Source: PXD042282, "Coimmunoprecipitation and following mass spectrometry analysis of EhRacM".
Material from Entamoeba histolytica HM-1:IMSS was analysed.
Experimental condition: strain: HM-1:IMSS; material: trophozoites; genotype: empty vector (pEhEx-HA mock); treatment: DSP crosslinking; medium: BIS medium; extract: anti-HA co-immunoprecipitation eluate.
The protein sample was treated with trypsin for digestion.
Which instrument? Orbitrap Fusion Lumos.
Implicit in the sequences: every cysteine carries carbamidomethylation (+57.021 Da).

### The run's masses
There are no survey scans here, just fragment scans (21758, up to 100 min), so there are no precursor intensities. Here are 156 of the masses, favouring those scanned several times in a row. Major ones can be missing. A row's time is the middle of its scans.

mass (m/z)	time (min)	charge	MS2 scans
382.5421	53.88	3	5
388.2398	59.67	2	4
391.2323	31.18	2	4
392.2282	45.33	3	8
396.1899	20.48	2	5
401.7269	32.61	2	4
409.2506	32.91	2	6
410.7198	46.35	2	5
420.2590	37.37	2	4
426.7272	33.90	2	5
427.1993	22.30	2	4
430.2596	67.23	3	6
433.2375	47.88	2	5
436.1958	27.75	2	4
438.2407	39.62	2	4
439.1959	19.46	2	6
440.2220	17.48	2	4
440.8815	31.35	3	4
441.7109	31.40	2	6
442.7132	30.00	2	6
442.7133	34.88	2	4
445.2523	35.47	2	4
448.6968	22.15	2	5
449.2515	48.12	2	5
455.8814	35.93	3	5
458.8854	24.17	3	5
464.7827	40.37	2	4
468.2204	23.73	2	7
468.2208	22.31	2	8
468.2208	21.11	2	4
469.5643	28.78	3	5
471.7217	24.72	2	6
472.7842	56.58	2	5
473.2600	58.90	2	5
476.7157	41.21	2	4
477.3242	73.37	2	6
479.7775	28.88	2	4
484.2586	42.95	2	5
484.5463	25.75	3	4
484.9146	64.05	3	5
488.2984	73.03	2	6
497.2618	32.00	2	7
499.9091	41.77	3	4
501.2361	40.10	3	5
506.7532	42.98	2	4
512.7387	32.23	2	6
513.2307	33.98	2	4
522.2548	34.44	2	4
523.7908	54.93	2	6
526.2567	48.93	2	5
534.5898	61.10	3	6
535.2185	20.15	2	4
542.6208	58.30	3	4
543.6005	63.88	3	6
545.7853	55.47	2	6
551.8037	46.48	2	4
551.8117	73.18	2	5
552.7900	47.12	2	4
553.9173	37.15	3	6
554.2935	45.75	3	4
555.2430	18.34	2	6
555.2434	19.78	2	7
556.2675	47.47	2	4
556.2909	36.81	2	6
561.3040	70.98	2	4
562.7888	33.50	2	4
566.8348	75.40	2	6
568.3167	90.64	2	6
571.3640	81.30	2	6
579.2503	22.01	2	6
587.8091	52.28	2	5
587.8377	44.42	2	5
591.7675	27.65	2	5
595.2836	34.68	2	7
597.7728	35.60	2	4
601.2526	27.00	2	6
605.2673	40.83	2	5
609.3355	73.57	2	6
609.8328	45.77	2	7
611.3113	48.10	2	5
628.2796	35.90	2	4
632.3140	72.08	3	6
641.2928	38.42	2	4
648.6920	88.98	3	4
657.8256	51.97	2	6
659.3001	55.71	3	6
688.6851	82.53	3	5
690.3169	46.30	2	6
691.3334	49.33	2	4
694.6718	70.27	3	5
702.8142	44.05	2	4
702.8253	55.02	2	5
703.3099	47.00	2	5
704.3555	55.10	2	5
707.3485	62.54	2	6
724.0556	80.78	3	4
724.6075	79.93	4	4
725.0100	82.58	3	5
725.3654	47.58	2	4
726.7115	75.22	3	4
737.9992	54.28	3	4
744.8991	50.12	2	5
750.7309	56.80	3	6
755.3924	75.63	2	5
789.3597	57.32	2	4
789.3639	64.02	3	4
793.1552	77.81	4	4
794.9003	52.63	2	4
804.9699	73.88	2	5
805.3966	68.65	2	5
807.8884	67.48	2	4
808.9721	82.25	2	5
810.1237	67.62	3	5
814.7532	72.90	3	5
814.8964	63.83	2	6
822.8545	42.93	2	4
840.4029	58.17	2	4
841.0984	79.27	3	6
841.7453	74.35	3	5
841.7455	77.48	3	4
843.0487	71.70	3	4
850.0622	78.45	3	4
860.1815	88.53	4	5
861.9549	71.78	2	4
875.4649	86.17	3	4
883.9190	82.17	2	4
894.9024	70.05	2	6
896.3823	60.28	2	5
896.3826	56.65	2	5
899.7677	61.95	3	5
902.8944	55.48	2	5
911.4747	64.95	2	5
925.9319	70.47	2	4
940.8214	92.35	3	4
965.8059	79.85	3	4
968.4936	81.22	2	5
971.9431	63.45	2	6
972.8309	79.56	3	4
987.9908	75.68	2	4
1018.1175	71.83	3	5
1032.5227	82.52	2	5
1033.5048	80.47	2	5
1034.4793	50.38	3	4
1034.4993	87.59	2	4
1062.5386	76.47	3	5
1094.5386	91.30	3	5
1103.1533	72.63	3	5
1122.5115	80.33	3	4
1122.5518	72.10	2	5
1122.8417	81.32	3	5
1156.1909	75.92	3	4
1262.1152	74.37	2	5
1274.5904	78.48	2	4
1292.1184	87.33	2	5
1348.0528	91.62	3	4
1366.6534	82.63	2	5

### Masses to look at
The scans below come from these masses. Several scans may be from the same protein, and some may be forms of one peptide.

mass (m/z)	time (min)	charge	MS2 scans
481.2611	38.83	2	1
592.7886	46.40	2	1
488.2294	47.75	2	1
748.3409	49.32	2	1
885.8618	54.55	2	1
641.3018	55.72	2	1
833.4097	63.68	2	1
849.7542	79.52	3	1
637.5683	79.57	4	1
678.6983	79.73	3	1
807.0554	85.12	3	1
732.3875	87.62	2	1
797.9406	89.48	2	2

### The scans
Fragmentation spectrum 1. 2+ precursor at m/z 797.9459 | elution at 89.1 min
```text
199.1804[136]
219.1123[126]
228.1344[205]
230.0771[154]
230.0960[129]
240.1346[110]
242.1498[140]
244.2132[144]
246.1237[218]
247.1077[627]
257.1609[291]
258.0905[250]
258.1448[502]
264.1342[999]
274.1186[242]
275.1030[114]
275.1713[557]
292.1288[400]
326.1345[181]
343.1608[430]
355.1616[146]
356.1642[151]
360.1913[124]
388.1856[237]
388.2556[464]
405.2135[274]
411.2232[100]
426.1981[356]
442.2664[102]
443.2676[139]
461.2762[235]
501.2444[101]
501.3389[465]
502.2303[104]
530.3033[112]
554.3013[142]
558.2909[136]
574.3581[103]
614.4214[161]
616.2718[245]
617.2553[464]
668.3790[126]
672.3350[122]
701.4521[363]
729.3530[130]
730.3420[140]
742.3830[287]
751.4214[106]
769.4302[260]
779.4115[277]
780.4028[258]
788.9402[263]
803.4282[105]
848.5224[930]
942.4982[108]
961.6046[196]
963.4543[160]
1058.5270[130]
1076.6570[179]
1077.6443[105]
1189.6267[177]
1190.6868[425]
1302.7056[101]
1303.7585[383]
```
Fragment ions: 275.1713 y2 +QK; 388.2556 y3 +I; 501.3389 y4 +L; 614.4214 y5 +I; 701.4521 y6 +S; 848.5224 y7 +F; 961.6046 y8 +I; 1190.6868 y10 +ND; 1303.7585 y11 +L; 292.1288 b2 +QY; 405.2135 b3 +L; 257.1609 y2-H2O; 258.1448 y2-NH3; 530.3033 y9-NH3++; 274.1186 b2-H2O; 275.1030 b2-NH3; 388.1856 b3-NH3; 501.2444 b4-H2O; 502.2303 b4-NH3; 616.2718 b5-H2O; 617.2553 b5-NH3; 729.3530 b6-H2O; 730.3420 b6-NH3; 963.4543 b8-H2O; 1189.6267 b10-H2O; 1302.7056 b11-H2O; 264.1342 a2; 788.9402 prec-H2O++; 228.1344 internal LN; 230.0771 internal ND; 242.1498 internal IQ; 343.1608 internal LND; 461.2762 internal IFSI
Candidates:
- QYLNDIFSILIQK	99%

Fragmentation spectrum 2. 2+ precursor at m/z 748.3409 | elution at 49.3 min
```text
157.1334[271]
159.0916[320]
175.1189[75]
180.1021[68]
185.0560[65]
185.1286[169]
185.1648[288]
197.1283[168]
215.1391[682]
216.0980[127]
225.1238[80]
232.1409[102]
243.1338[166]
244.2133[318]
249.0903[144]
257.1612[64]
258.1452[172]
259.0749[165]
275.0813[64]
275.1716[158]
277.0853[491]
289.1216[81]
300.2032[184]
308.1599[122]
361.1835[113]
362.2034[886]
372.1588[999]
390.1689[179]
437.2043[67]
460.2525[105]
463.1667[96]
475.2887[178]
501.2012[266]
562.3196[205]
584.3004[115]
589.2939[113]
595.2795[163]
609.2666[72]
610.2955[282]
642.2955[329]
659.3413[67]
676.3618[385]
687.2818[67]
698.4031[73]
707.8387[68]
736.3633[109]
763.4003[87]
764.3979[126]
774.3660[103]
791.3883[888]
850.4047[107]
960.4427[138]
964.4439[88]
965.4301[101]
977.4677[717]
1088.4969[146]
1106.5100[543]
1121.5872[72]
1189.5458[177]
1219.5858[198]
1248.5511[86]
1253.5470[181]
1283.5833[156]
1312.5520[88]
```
Fragment ions: 275.1716 y2 +QK; 362.2034 y3 +S; 475.2887 y4 +I; 562.3196 y5 +S; 676.3618 y6 +N; 791.3883 y7 +D; 977.4677 y8 +W; 1106.5100 y9 +E; 1253.5470 y10 +M(+15.99); 243.1338 b2 +EI; 390.1689 b3 +M(+15.99); 257.1612 y2-H2O; 258.1452 y2-NH3; 659.3413 y6-NH3; 774.3660 y7-NH3; 960.4427 y8-NH3; 1088.4969 y9-H2O; 1189.5458 y10-CH4SO; 225.1238 b2-H2O; 372.1588 b3-H2O; 501.2012 b4-H2O; 687.2818 b5-H2O; 215.1391 a2; 216.0980 internal SQ; 249.0903 internal M(+15.99)E-CO; 259.0749 internal M(+15.99)E-H2O; 277.0853 internal M(+15.99)E; 463.1667 internal M(+15.99)EW; 159.0916 W immonium
Candidates:
- EIM(+15.99)EWDNSISQK	99%

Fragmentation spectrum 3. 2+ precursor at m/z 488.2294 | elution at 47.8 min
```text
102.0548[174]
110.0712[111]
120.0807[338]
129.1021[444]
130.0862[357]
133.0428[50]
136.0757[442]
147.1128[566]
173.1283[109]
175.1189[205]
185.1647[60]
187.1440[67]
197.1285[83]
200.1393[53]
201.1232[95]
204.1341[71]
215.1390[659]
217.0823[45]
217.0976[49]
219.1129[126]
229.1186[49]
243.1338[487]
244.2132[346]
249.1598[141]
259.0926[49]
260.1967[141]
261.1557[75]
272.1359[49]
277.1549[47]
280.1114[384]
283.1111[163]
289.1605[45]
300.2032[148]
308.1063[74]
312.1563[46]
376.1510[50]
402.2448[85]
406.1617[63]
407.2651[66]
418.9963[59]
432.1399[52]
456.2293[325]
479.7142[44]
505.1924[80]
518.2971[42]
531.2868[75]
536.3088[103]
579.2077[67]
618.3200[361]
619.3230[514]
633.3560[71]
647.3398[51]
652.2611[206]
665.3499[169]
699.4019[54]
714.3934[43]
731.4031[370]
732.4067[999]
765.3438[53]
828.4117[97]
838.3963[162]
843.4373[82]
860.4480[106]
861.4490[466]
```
Fragment ions: 147.1128 y1 +K; 260.1967 y2 +I; 407.2651 y3 +F; 536.3088 y4 +E; 665.3499 y5 +E; 828.4117 y6 +Y; 129.1021 y1-H2O; 130.0862 y1-NH3; 518.2971 y4-H2O; 647.3398 y5-H2O; 376.1510 b3-CH4SO; 505.1924 b4-CH4SO; 652.2611 b5-CH4SO; 765.3438 b6-CH4SO; 283.1111 a2; 456.2293 prec-CH4SO++; 479.7142 prec-NH3++; 406.1617 internal EEF; 102.0548 E immonium; 120.0807 F immonium; 136.0757 Y immonium
Candidates:
- M(+15.99)YEEFIK	99%
Probable co-eluting peptide: IEISELNR [z=2] - 175.1189 y1; 243.1338 b2; 289.1605 y2; 402.2448 y3; 531.2868 y4; 618.3200 y5; 731.4031 y6; 860.4480 y7

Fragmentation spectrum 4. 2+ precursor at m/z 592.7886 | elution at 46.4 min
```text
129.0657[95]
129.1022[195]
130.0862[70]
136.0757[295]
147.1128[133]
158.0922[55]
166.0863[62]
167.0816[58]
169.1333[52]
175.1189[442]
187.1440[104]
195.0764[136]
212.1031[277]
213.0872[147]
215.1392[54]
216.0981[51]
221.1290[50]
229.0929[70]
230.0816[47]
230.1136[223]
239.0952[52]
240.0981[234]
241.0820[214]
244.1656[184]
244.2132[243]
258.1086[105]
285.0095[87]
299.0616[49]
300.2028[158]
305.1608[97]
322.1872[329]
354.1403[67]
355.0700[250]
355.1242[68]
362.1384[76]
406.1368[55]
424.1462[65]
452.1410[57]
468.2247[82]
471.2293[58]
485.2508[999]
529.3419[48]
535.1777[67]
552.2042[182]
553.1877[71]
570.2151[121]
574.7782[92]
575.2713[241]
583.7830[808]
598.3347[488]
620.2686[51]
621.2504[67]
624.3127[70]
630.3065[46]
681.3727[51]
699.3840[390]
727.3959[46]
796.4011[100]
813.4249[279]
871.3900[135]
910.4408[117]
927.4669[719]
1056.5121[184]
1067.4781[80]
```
Fragment ions: 175.1189 y1 +R; 322.1872 y2 +F; 485.2508 y3 +Y; 598.3347 y4 +I; 699.3840 y5 +T; 813.4249 y6 +N; 927.4669 y7 +N; 1056.5121 y8 +E; 258.1086 b2 +QE; 158.0922 y1-NH3; 305.1608 y2-NH3; 468.2247 y3-NH3; 681.3727 y5-H2O; 796.4011 y6-NH3; 910.4408 y7-NH3; 240.0981 b2-H2O; 241.0820 b2-NH3; 354.1403 b3-H2O; 355.1242 b3-NH3; 570.2151 b5-NH3; 230.1136 a2; 583.7830 prec-H2O++; 187.1440 internal TI-CO; 215.1392 internal TI; 216.0981 internal NT; 229.0929 internal NN; 136.0757 Y immonium
Candidates:
- QENNTIYFR	99%

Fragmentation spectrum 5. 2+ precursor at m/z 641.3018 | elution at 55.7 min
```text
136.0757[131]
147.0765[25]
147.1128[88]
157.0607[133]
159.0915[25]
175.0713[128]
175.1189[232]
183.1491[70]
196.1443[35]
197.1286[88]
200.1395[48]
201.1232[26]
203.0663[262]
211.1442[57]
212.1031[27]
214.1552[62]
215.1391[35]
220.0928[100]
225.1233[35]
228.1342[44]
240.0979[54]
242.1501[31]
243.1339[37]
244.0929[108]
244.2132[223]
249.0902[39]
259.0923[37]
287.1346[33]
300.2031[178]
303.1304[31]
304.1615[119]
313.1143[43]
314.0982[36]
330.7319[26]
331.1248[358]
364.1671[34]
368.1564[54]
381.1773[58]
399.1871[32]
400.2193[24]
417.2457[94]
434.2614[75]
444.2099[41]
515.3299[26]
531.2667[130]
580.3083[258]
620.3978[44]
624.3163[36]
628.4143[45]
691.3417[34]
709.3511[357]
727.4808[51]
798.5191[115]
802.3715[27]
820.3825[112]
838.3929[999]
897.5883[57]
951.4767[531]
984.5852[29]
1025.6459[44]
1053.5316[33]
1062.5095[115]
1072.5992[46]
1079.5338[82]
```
Fragment ions: 175.1189 y1 +R; 304.1615 y2 +E; 417.2457 y3 +I; 580.3083 y4 +Y; 709.3511 y5 +E; 838.3929 y6 +E; 951.4767 y7 +I; 1079.5338 y8 +Q; 203.0663 b2 +SD; 331.1248 b3 +Q; 444.2099 b4 +I; 287.1346 y2-NH3; 400.2193 y3-NH3; 691.3417 y5-H2O; 820.3825 y6-H2O; 1062.5095 y8-NH3; 531.2667 y8-H2O++; 313.1143 b3-H2O; 314.0982 b3-NH3; 175.0713 a2; 303.1304 a3; 214.1552 internal QI-CO; 215.1391 internal IE-CO; 225.1233 internal IE-H2O; 242.1501 internal QI; 243.1339 internal IE; 244.0929 internal DQ; 259.0923 internal EE; 136.0757 Y immonium
Candidates:
- SDQIEEYIER	99%
Probable co-eluting peptide: EQQVAVIVIQR [z=2] - 515.3299 y4; 628.4143 y5; 727.4808 y6; 798.5191 y7; 897.5883 y8; 1025.6459 y9

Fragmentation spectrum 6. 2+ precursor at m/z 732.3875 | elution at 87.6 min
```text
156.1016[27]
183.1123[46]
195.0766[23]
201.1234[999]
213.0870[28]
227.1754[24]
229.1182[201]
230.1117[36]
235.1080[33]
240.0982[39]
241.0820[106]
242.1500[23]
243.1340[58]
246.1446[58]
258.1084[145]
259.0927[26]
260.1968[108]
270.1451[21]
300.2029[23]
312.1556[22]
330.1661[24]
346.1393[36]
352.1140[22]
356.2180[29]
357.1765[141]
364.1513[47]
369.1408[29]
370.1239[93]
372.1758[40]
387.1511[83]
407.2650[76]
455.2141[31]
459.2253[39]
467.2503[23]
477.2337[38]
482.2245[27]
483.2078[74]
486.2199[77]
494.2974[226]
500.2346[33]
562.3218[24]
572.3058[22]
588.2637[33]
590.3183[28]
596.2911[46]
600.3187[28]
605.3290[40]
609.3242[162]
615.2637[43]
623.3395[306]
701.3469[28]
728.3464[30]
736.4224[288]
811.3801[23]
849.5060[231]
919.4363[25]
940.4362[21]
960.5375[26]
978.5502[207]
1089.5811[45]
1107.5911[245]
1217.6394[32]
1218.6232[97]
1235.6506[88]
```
Fragment ions: 260.1968 y2 +IK; 407.2650 y3 +F; 494.2974 y4 +S; 623.3395 y5 +E; 736.4224 y6 +I; 849.5060 y7 +L; 978.5502 y8 +E; 1107.5911 y9 +E; 1235.6506 y10 +Q; 229.1182 b2 +DI; 357.1765 b3 +Q; 486.2199 b4 +E; 615.2637 b5 +E; 728.3464 b6 +L; 605.3290 y5-H2O; 960.5375 y8-H2O; 1089.5811 y9-H2O; 1217.6394 y10-H2O; 1218.6232 y10-NH3; 609.3242 y10-H2O++; 201.1234 a2; 227.1754 internal LI; 230.1117 internal QE-CO; 235.1080 internal SF; 240.0982 internal QE-H2O; 241.0820 internal EE-H2O; 242.1500 internal IQ; 243.1340 internal EL; 258.1084 internal QE; 259.0927 internal EE; 312.1556 internal IES-H2O; 330.1661 internal IES; 346.1393 internal ESF-H2O; 356.2180 internal ELI; 364.1513 internal ESF; 369.1408 internal QEE-H2O; 372.1758 internal EEL; 387.1511 internal QEE; 477.2337 internal IESF; 500.2346 internal IQEE
Candidates:
- DIQEELIESFIK	99%

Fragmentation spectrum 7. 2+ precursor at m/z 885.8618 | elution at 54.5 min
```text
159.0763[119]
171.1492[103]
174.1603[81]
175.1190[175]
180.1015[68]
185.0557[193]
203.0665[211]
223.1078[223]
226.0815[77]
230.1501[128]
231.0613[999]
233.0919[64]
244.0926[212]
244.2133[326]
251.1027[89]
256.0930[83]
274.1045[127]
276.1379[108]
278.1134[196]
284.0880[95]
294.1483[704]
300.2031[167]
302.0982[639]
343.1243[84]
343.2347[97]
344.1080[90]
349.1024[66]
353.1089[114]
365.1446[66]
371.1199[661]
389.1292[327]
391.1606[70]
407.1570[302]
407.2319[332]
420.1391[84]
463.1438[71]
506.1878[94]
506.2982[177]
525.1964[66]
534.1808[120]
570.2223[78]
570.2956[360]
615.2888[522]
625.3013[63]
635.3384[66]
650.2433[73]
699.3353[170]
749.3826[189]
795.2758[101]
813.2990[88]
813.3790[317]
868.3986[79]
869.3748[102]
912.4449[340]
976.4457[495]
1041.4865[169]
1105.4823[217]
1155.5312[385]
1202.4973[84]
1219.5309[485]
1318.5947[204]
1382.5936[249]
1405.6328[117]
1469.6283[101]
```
Fragment ions: 294.1483 y2 +M(+15.99)K; 407.2319 y3 +I; 570.2956 y4 +Y; 699.3353 y5 +E; 813.3790 y6 +N; 976.4457 y7 +Y; 1105.4823 y8 +E; 1219.5309 y9 +N; 1382.5936 y10 +Y; 1469.6283 y11 +S; 231.0613 b2 +DD; 302.0982 b3 +A; 389.1292 b4 +S; 795.2758 b7 +YNE; 230.1501 y2-CH4SO; 276.1379 y2-H2O; 343.2347 y3-CH4SO; 506.2982 y4-CH4SO; 635.3384 y5-CH4SO; 749.3826 y6-CH4SO; 912.4449 y7-CH4SO; 1041.4865 y8-CH4SO; 1155.5312 y9-CH4SO; 1202.4973 y9-NH3; 1318.5947 y10-CH4SO; 1405.6328 y11-CH4SO; 284.0880 b3-H2O; 371.1199 b4-H2O; 534.1808 b5-H2O; 203.0665 a2; 274.1045 a3; 159.0763 internal AS; 223.1078 internal SY-CO; 226.0815 internal NE-H2O; 233.0919 internal SY-H2O; 244.0926 internal NE; 251.1027 internal SY; 278.1134 internal YN; 365.1446 internal SYN; 407.1570 internal YNE; 570.2223 internal YNEY
Candidates:
- DDASYNEYNEYIM(+15.99)K	99%

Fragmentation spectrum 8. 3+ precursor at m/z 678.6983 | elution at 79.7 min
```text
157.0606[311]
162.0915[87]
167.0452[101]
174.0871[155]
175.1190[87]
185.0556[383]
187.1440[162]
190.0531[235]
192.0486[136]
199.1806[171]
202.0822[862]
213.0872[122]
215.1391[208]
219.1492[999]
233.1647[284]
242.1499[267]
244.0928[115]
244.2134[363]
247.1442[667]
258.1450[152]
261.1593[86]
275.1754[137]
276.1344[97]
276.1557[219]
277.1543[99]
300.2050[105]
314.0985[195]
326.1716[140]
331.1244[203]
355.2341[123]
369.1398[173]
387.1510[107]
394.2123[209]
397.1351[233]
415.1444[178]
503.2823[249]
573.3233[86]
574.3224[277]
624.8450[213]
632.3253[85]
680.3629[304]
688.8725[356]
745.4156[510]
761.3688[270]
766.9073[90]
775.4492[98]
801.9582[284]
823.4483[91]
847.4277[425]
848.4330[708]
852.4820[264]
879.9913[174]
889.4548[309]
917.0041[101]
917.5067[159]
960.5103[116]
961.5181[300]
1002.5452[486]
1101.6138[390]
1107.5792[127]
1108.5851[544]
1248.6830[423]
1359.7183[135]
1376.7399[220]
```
Fragment ions: 276.1557 y2 +EK; 503.2823 y4 +NI; 632.3253 y5 +E; 761.3688 y6 +E; 889.4548 y7 +K; 1002.5452 y8 +L; 1101.6138 y9 +V; 1248.6830 y10 +F; 624.8450 y10++; 1376.7399 y11 +Q; 688.8725 y11++; 745.4156 y12++ +I; 801.9582 y13++ +L; 852.4820 y14++ +T; 917.0041 y15++ +E; 202.0822 b2 +SN; 331.1244 b3 +E; 258.1450 y2-H2O; 1359.7183 y11-NH3; 680.3629 y11-NH3++; 185.0556 b2-NH3; 314.0985 b3-NH3; 415.1444 b4-NH3; 174.0871 a2; 187.1440 internal TL-CO; 215.1391 internal TL; 242.1499 internal IQ; 244.0928 internal NE; 276.1344 internal QF; 355.2341 internal LIQ; 917.5067 y15++ isotope
Candidates:
- SNETLIQFVLKEENIEK	99%
Probable co-eluting peptide: FVFISWAGEGIK [z=2] - 247.1442 b2; 394.2123 b3; 574.3224 y6; 847.4277 y8; 960.5103 y9; 1107.5792 y10

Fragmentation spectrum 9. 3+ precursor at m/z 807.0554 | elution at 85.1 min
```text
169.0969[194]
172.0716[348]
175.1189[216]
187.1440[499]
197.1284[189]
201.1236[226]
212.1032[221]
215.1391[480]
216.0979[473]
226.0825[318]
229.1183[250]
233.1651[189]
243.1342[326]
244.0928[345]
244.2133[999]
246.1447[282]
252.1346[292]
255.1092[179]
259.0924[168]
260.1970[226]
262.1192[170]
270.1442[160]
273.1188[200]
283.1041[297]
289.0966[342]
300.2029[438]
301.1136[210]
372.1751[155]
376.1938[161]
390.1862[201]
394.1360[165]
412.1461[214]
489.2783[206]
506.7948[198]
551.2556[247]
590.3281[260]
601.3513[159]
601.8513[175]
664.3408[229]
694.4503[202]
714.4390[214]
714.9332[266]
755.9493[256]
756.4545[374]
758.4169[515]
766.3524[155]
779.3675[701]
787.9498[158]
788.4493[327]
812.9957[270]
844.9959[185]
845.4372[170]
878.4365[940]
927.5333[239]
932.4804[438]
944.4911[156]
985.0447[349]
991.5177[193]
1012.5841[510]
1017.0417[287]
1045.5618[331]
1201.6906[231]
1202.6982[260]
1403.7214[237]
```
Fragment ions: 260.1970 y2 +LK; 1012.5841 y8; 506.7948 y8++; 1403.7214 y11 +FED; 944.4911 y15++; 244.0928 b2 +NE; 226.0825 b2-H2O; 216.0979 a2
Candidates:
- NECQIEEIFEDPHYLLELK	90%

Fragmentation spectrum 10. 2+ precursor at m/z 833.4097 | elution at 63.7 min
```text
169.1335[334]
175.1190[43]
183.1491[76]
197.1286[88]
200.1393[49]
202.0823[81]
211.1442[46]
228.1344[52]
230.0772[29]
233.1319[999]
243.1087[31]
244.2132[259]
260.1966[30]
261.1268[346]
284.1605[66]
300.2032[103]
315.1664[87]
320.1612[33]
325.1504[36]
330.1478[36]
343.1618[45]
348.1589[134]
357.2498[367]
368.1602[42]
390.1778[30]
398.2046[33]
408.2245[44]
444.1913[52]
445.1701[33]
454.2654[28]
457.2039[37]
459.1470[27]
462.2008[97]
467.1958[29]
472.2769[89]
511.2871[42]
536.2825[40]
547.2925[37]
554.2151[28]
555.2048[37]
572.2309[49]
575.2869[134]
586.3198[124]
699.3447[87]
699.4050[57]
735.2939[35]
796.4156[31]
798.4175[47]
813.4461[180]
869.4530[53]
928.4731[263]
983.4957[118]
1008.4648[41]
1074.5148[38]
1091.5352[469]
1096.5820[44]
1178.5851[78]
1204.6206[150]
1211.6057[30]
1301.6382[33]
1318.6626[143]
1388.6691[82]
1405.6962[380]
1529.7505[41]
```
Fragment ions: 260.1966 y2 +IK; 357.2498 y3 +P; 472.2769 y4 +D; 586.3198 y5 +N; 699.4050 y6 +L; 813.4461 y7 +N; 928.4731 y8 +D; 1091.5352 y9 +Y; 1204.6206 y10 +L; 1318.6626 y11 +N; 1405.6962 y12 +S; 261.1268 b2 +M(+15.99)I; 348.1589 b3 +S; 462.2008 b4 +N; 575.2869 b5 +L; 454.2654 y4-H2O; 796.4156 y7-NH3; 1074.5148 y9-NH3; 1301.6382 y11-NH3; 1388.6691 y12-NH3; 197.1286 b2-CH4SO; 284.1605 b3-CH4SO; 330.1478 b3-H2O; 398.2046 b4-CH4SO; 444.1913 b4-H2O; 511.2871 b5-CH4SO; 233.1319 a2; 320.1612 a3; 547.2925 a5; 183.1491 internal PI-CO; 200.1393 internal NL-CO; 202.0823 internal SN; 211.1442 internal PI; 228.1344 internal NL; 230.0772 internal DN; 315.1664 internal ISN; 343.1618 internal DNL; 457.2039 internal DNLN
Candidates:
- M(+15.99)ISNLYDNLNDPIK	99%

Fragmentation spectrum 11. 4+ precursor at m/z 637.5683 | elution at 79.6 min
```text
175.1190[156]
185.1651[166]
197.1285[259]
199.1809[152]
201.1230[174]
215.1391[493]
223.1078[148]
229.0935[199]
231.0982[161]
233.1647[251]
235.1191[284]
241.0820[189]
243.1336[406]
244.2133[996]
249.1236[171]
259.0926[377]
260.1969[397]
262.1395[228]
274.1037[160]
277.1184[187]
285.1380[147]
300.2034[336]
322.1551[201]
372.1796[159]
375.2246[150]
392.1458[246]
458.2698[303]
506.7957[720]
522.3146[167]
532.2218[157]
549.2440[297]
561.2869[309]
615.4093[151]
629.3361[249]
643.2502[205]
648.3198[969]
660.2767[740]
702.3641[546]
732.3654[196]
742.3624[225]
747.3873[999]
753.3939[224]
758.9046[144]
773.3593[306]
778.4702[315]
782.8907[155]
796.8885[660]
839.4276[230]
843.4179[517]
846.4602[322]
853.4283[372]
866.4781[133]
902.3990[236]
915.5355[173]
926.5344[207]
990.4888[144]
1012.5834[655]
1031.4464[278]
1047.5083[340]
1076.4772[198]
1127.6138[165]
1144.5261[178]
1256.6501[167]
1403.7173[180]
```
Relative to scan 9, this peptide measures about 128.10 Da heavier. Recurring here: that scan's y2, y8, y8++ and y11.
Fragment ions: 260.1969 y2 +LK; 615.4093 y5 +LLE; 778.4702 y6 +Y; 915.5355 y7 +H; 458.2698 y7++; 1012.5834 y8 +P; 506.7957 y8++; 1127.6138 y9 +D; 1256.6501 y10 +E; 1403.7173 y11 +F; 702.3641 y11++; 758.9046 y12++ +I; 532.2218 b4; 660.2767 b5 +Q; 773.3593 b6 +I; 902.3990 b7 +E; 1031.4464 b8 +E; 1144.5261 b9 +I; 643.2502 b5-NH3; 372.1796 internal IEE; 392.1458 internal FED; 753.3939 internal PHYLLE
Candidates:
- KNECQIEEIFEDPHYLLELK	99%

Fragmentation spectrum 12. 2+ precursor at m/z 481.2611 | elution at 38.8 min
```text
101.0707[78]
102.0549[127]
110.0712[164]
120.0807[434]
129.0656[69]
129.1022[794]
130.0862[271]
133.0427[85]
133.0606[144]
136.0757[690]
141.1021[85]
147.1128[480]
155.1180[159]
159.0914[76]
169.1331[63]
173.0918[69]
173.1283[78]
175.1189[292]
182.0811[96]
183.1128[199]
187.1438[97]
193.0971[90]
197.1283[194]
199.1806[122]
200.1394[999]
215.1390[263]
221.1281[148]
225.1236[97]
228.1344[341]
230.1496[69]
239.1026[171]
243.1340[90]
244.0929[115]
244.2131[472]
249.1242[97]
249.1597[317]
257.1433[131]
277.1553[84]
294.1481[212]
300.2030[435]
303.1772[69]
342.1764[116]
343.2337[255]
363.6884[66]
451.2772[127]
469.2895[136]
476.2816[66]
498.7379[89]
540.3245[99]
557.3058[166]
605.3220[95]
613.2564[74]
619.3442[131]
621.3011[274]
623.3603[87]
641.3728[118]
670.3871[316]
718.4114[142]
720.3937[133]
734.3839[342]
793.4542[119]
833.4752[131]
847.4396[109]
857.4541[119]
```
Fragment ions: 147.1128 y1 +K; 294.1481 y2 +M(+15.99); 621.3011 y5 +NNV; 734.3839 y6 +I; 228.1344 b2 +NL; 129.1022 y1-H2O; 130.0862 y1-NH3; 230.1496 y2-CH4SO; 557.3058 y5-CH4SO; 670.3871 y6-CH4SO; 200.1394 a2; 342.1764 internal INN
Candidates:
- NLINNVM(+15.99)K	99%

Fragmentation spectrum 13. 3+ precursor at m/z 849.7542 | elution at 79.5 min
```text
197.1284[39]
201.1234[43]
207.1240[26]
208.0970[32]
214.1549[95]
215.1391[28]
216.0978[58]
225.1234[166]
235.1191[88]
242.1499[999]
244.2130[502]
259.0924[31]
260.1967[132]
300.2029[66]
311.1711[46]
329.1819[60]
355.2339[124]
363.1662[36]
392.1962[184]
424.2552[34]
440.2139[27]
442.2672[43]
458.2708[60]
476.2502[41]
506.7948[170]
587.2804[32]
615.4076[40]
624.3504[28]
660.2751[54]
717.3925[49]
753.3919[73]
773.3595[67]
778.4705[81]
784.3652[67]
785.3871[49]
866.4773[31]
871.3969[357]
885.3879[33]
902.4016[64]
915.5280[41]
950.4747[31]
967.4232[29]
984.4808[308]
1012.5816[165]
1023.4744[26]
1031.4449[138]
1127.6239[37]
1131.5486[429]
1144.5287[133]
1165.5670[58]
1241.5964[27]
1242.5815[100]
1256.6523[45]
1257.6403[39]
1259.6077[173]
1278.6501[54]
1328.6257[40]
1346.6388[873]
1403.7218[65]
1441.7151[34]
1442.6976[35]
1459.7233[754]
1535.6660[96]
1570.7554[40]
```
The same neutral mass as scan 11, in a different charge state and at about the same time. Shared peaks include that scan's y5, y6, y7, y7++, y8, y8++, y10 and y11.
Fragment ions: 260.1967 y2 +LK; 615.4076 y5 +LLE; 778.4705 y6 +Y; 915.5280 y7 +H; 458.2708 y7++; 1012.5816 y8 +P; 506.7948 y8++; 1256.6523 y10 +ED; 1403.7218 y11 +F; 660.2751 b5; 773.3595 b6 +I; 902.4016 b7 +E; 1031.4449 b8 +E; 1144.5287 b9 +I; 1535.6660 b12 +FED; 885.3879 b14++ +PH; 1023.4744 b16++ +YL
Candidates:
- KNECQIEEIFEDPHYLLELK	99%

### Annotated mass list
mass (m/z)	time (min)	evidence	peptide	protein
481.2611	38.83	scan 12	NLINNVM(+15.99)K	Uncharacterized protein (C4M0W1)
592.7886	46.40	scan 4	QENNTIYFR	Uncharacterized protein (C4M0W1)
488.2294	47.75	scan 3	M(+15.99)YEEFIK	Uncharacterized protein (C4M0W1)
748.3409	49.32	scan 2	EIM(+15.99)EWDNSISQK	Uncharacterized protein (C4M0W1)
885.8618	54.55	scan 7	DDASYNEYNEYIM(+15.99)K	Uncharacterized protein (C4M0W1)
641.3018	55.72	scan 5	SDQIEEYIER	Uncharacterized protein (C4M0W1)
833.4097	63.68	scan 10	M(+15.99)ISNLYDNLNDPIK	Uncharacterized protein (C4M0W1)
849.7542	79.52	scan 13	KNECQIEEIFEDPHYLLELK	Uncharacterized protein (C4M0W1)
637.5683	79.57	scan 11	KNECQIEEIFEDPHYLLELK	Uncharacterized protein (C4M0W1)
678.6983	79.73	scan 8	SNETLIQFVLKEENIEK	Uncharacterized protein (C4M0W1)
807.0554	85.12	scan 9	NECQIEEIFEDPHYLLELK	Uncharacterized protein (C4M0W1)
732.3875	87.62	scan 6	DIQEELIESFIK	Uncharacterized protein (C4M0W1)
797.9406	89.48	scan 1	QYLNDIFSILIQK	Uncharacterized protein (C4M0W1)

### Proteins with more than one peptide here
- Scans 1, 2, 3, 4, 5, 6, 7, 8, 9, 10, 11, 12 and 13: 12 peptides of Uncharacterized protein (EHI_015230, C4M0W1). These scans cover residues 22-58, 95-106, 139-152, 192-220, 328-340, 343-350, 391-404 and 410-418 of its 526 residues.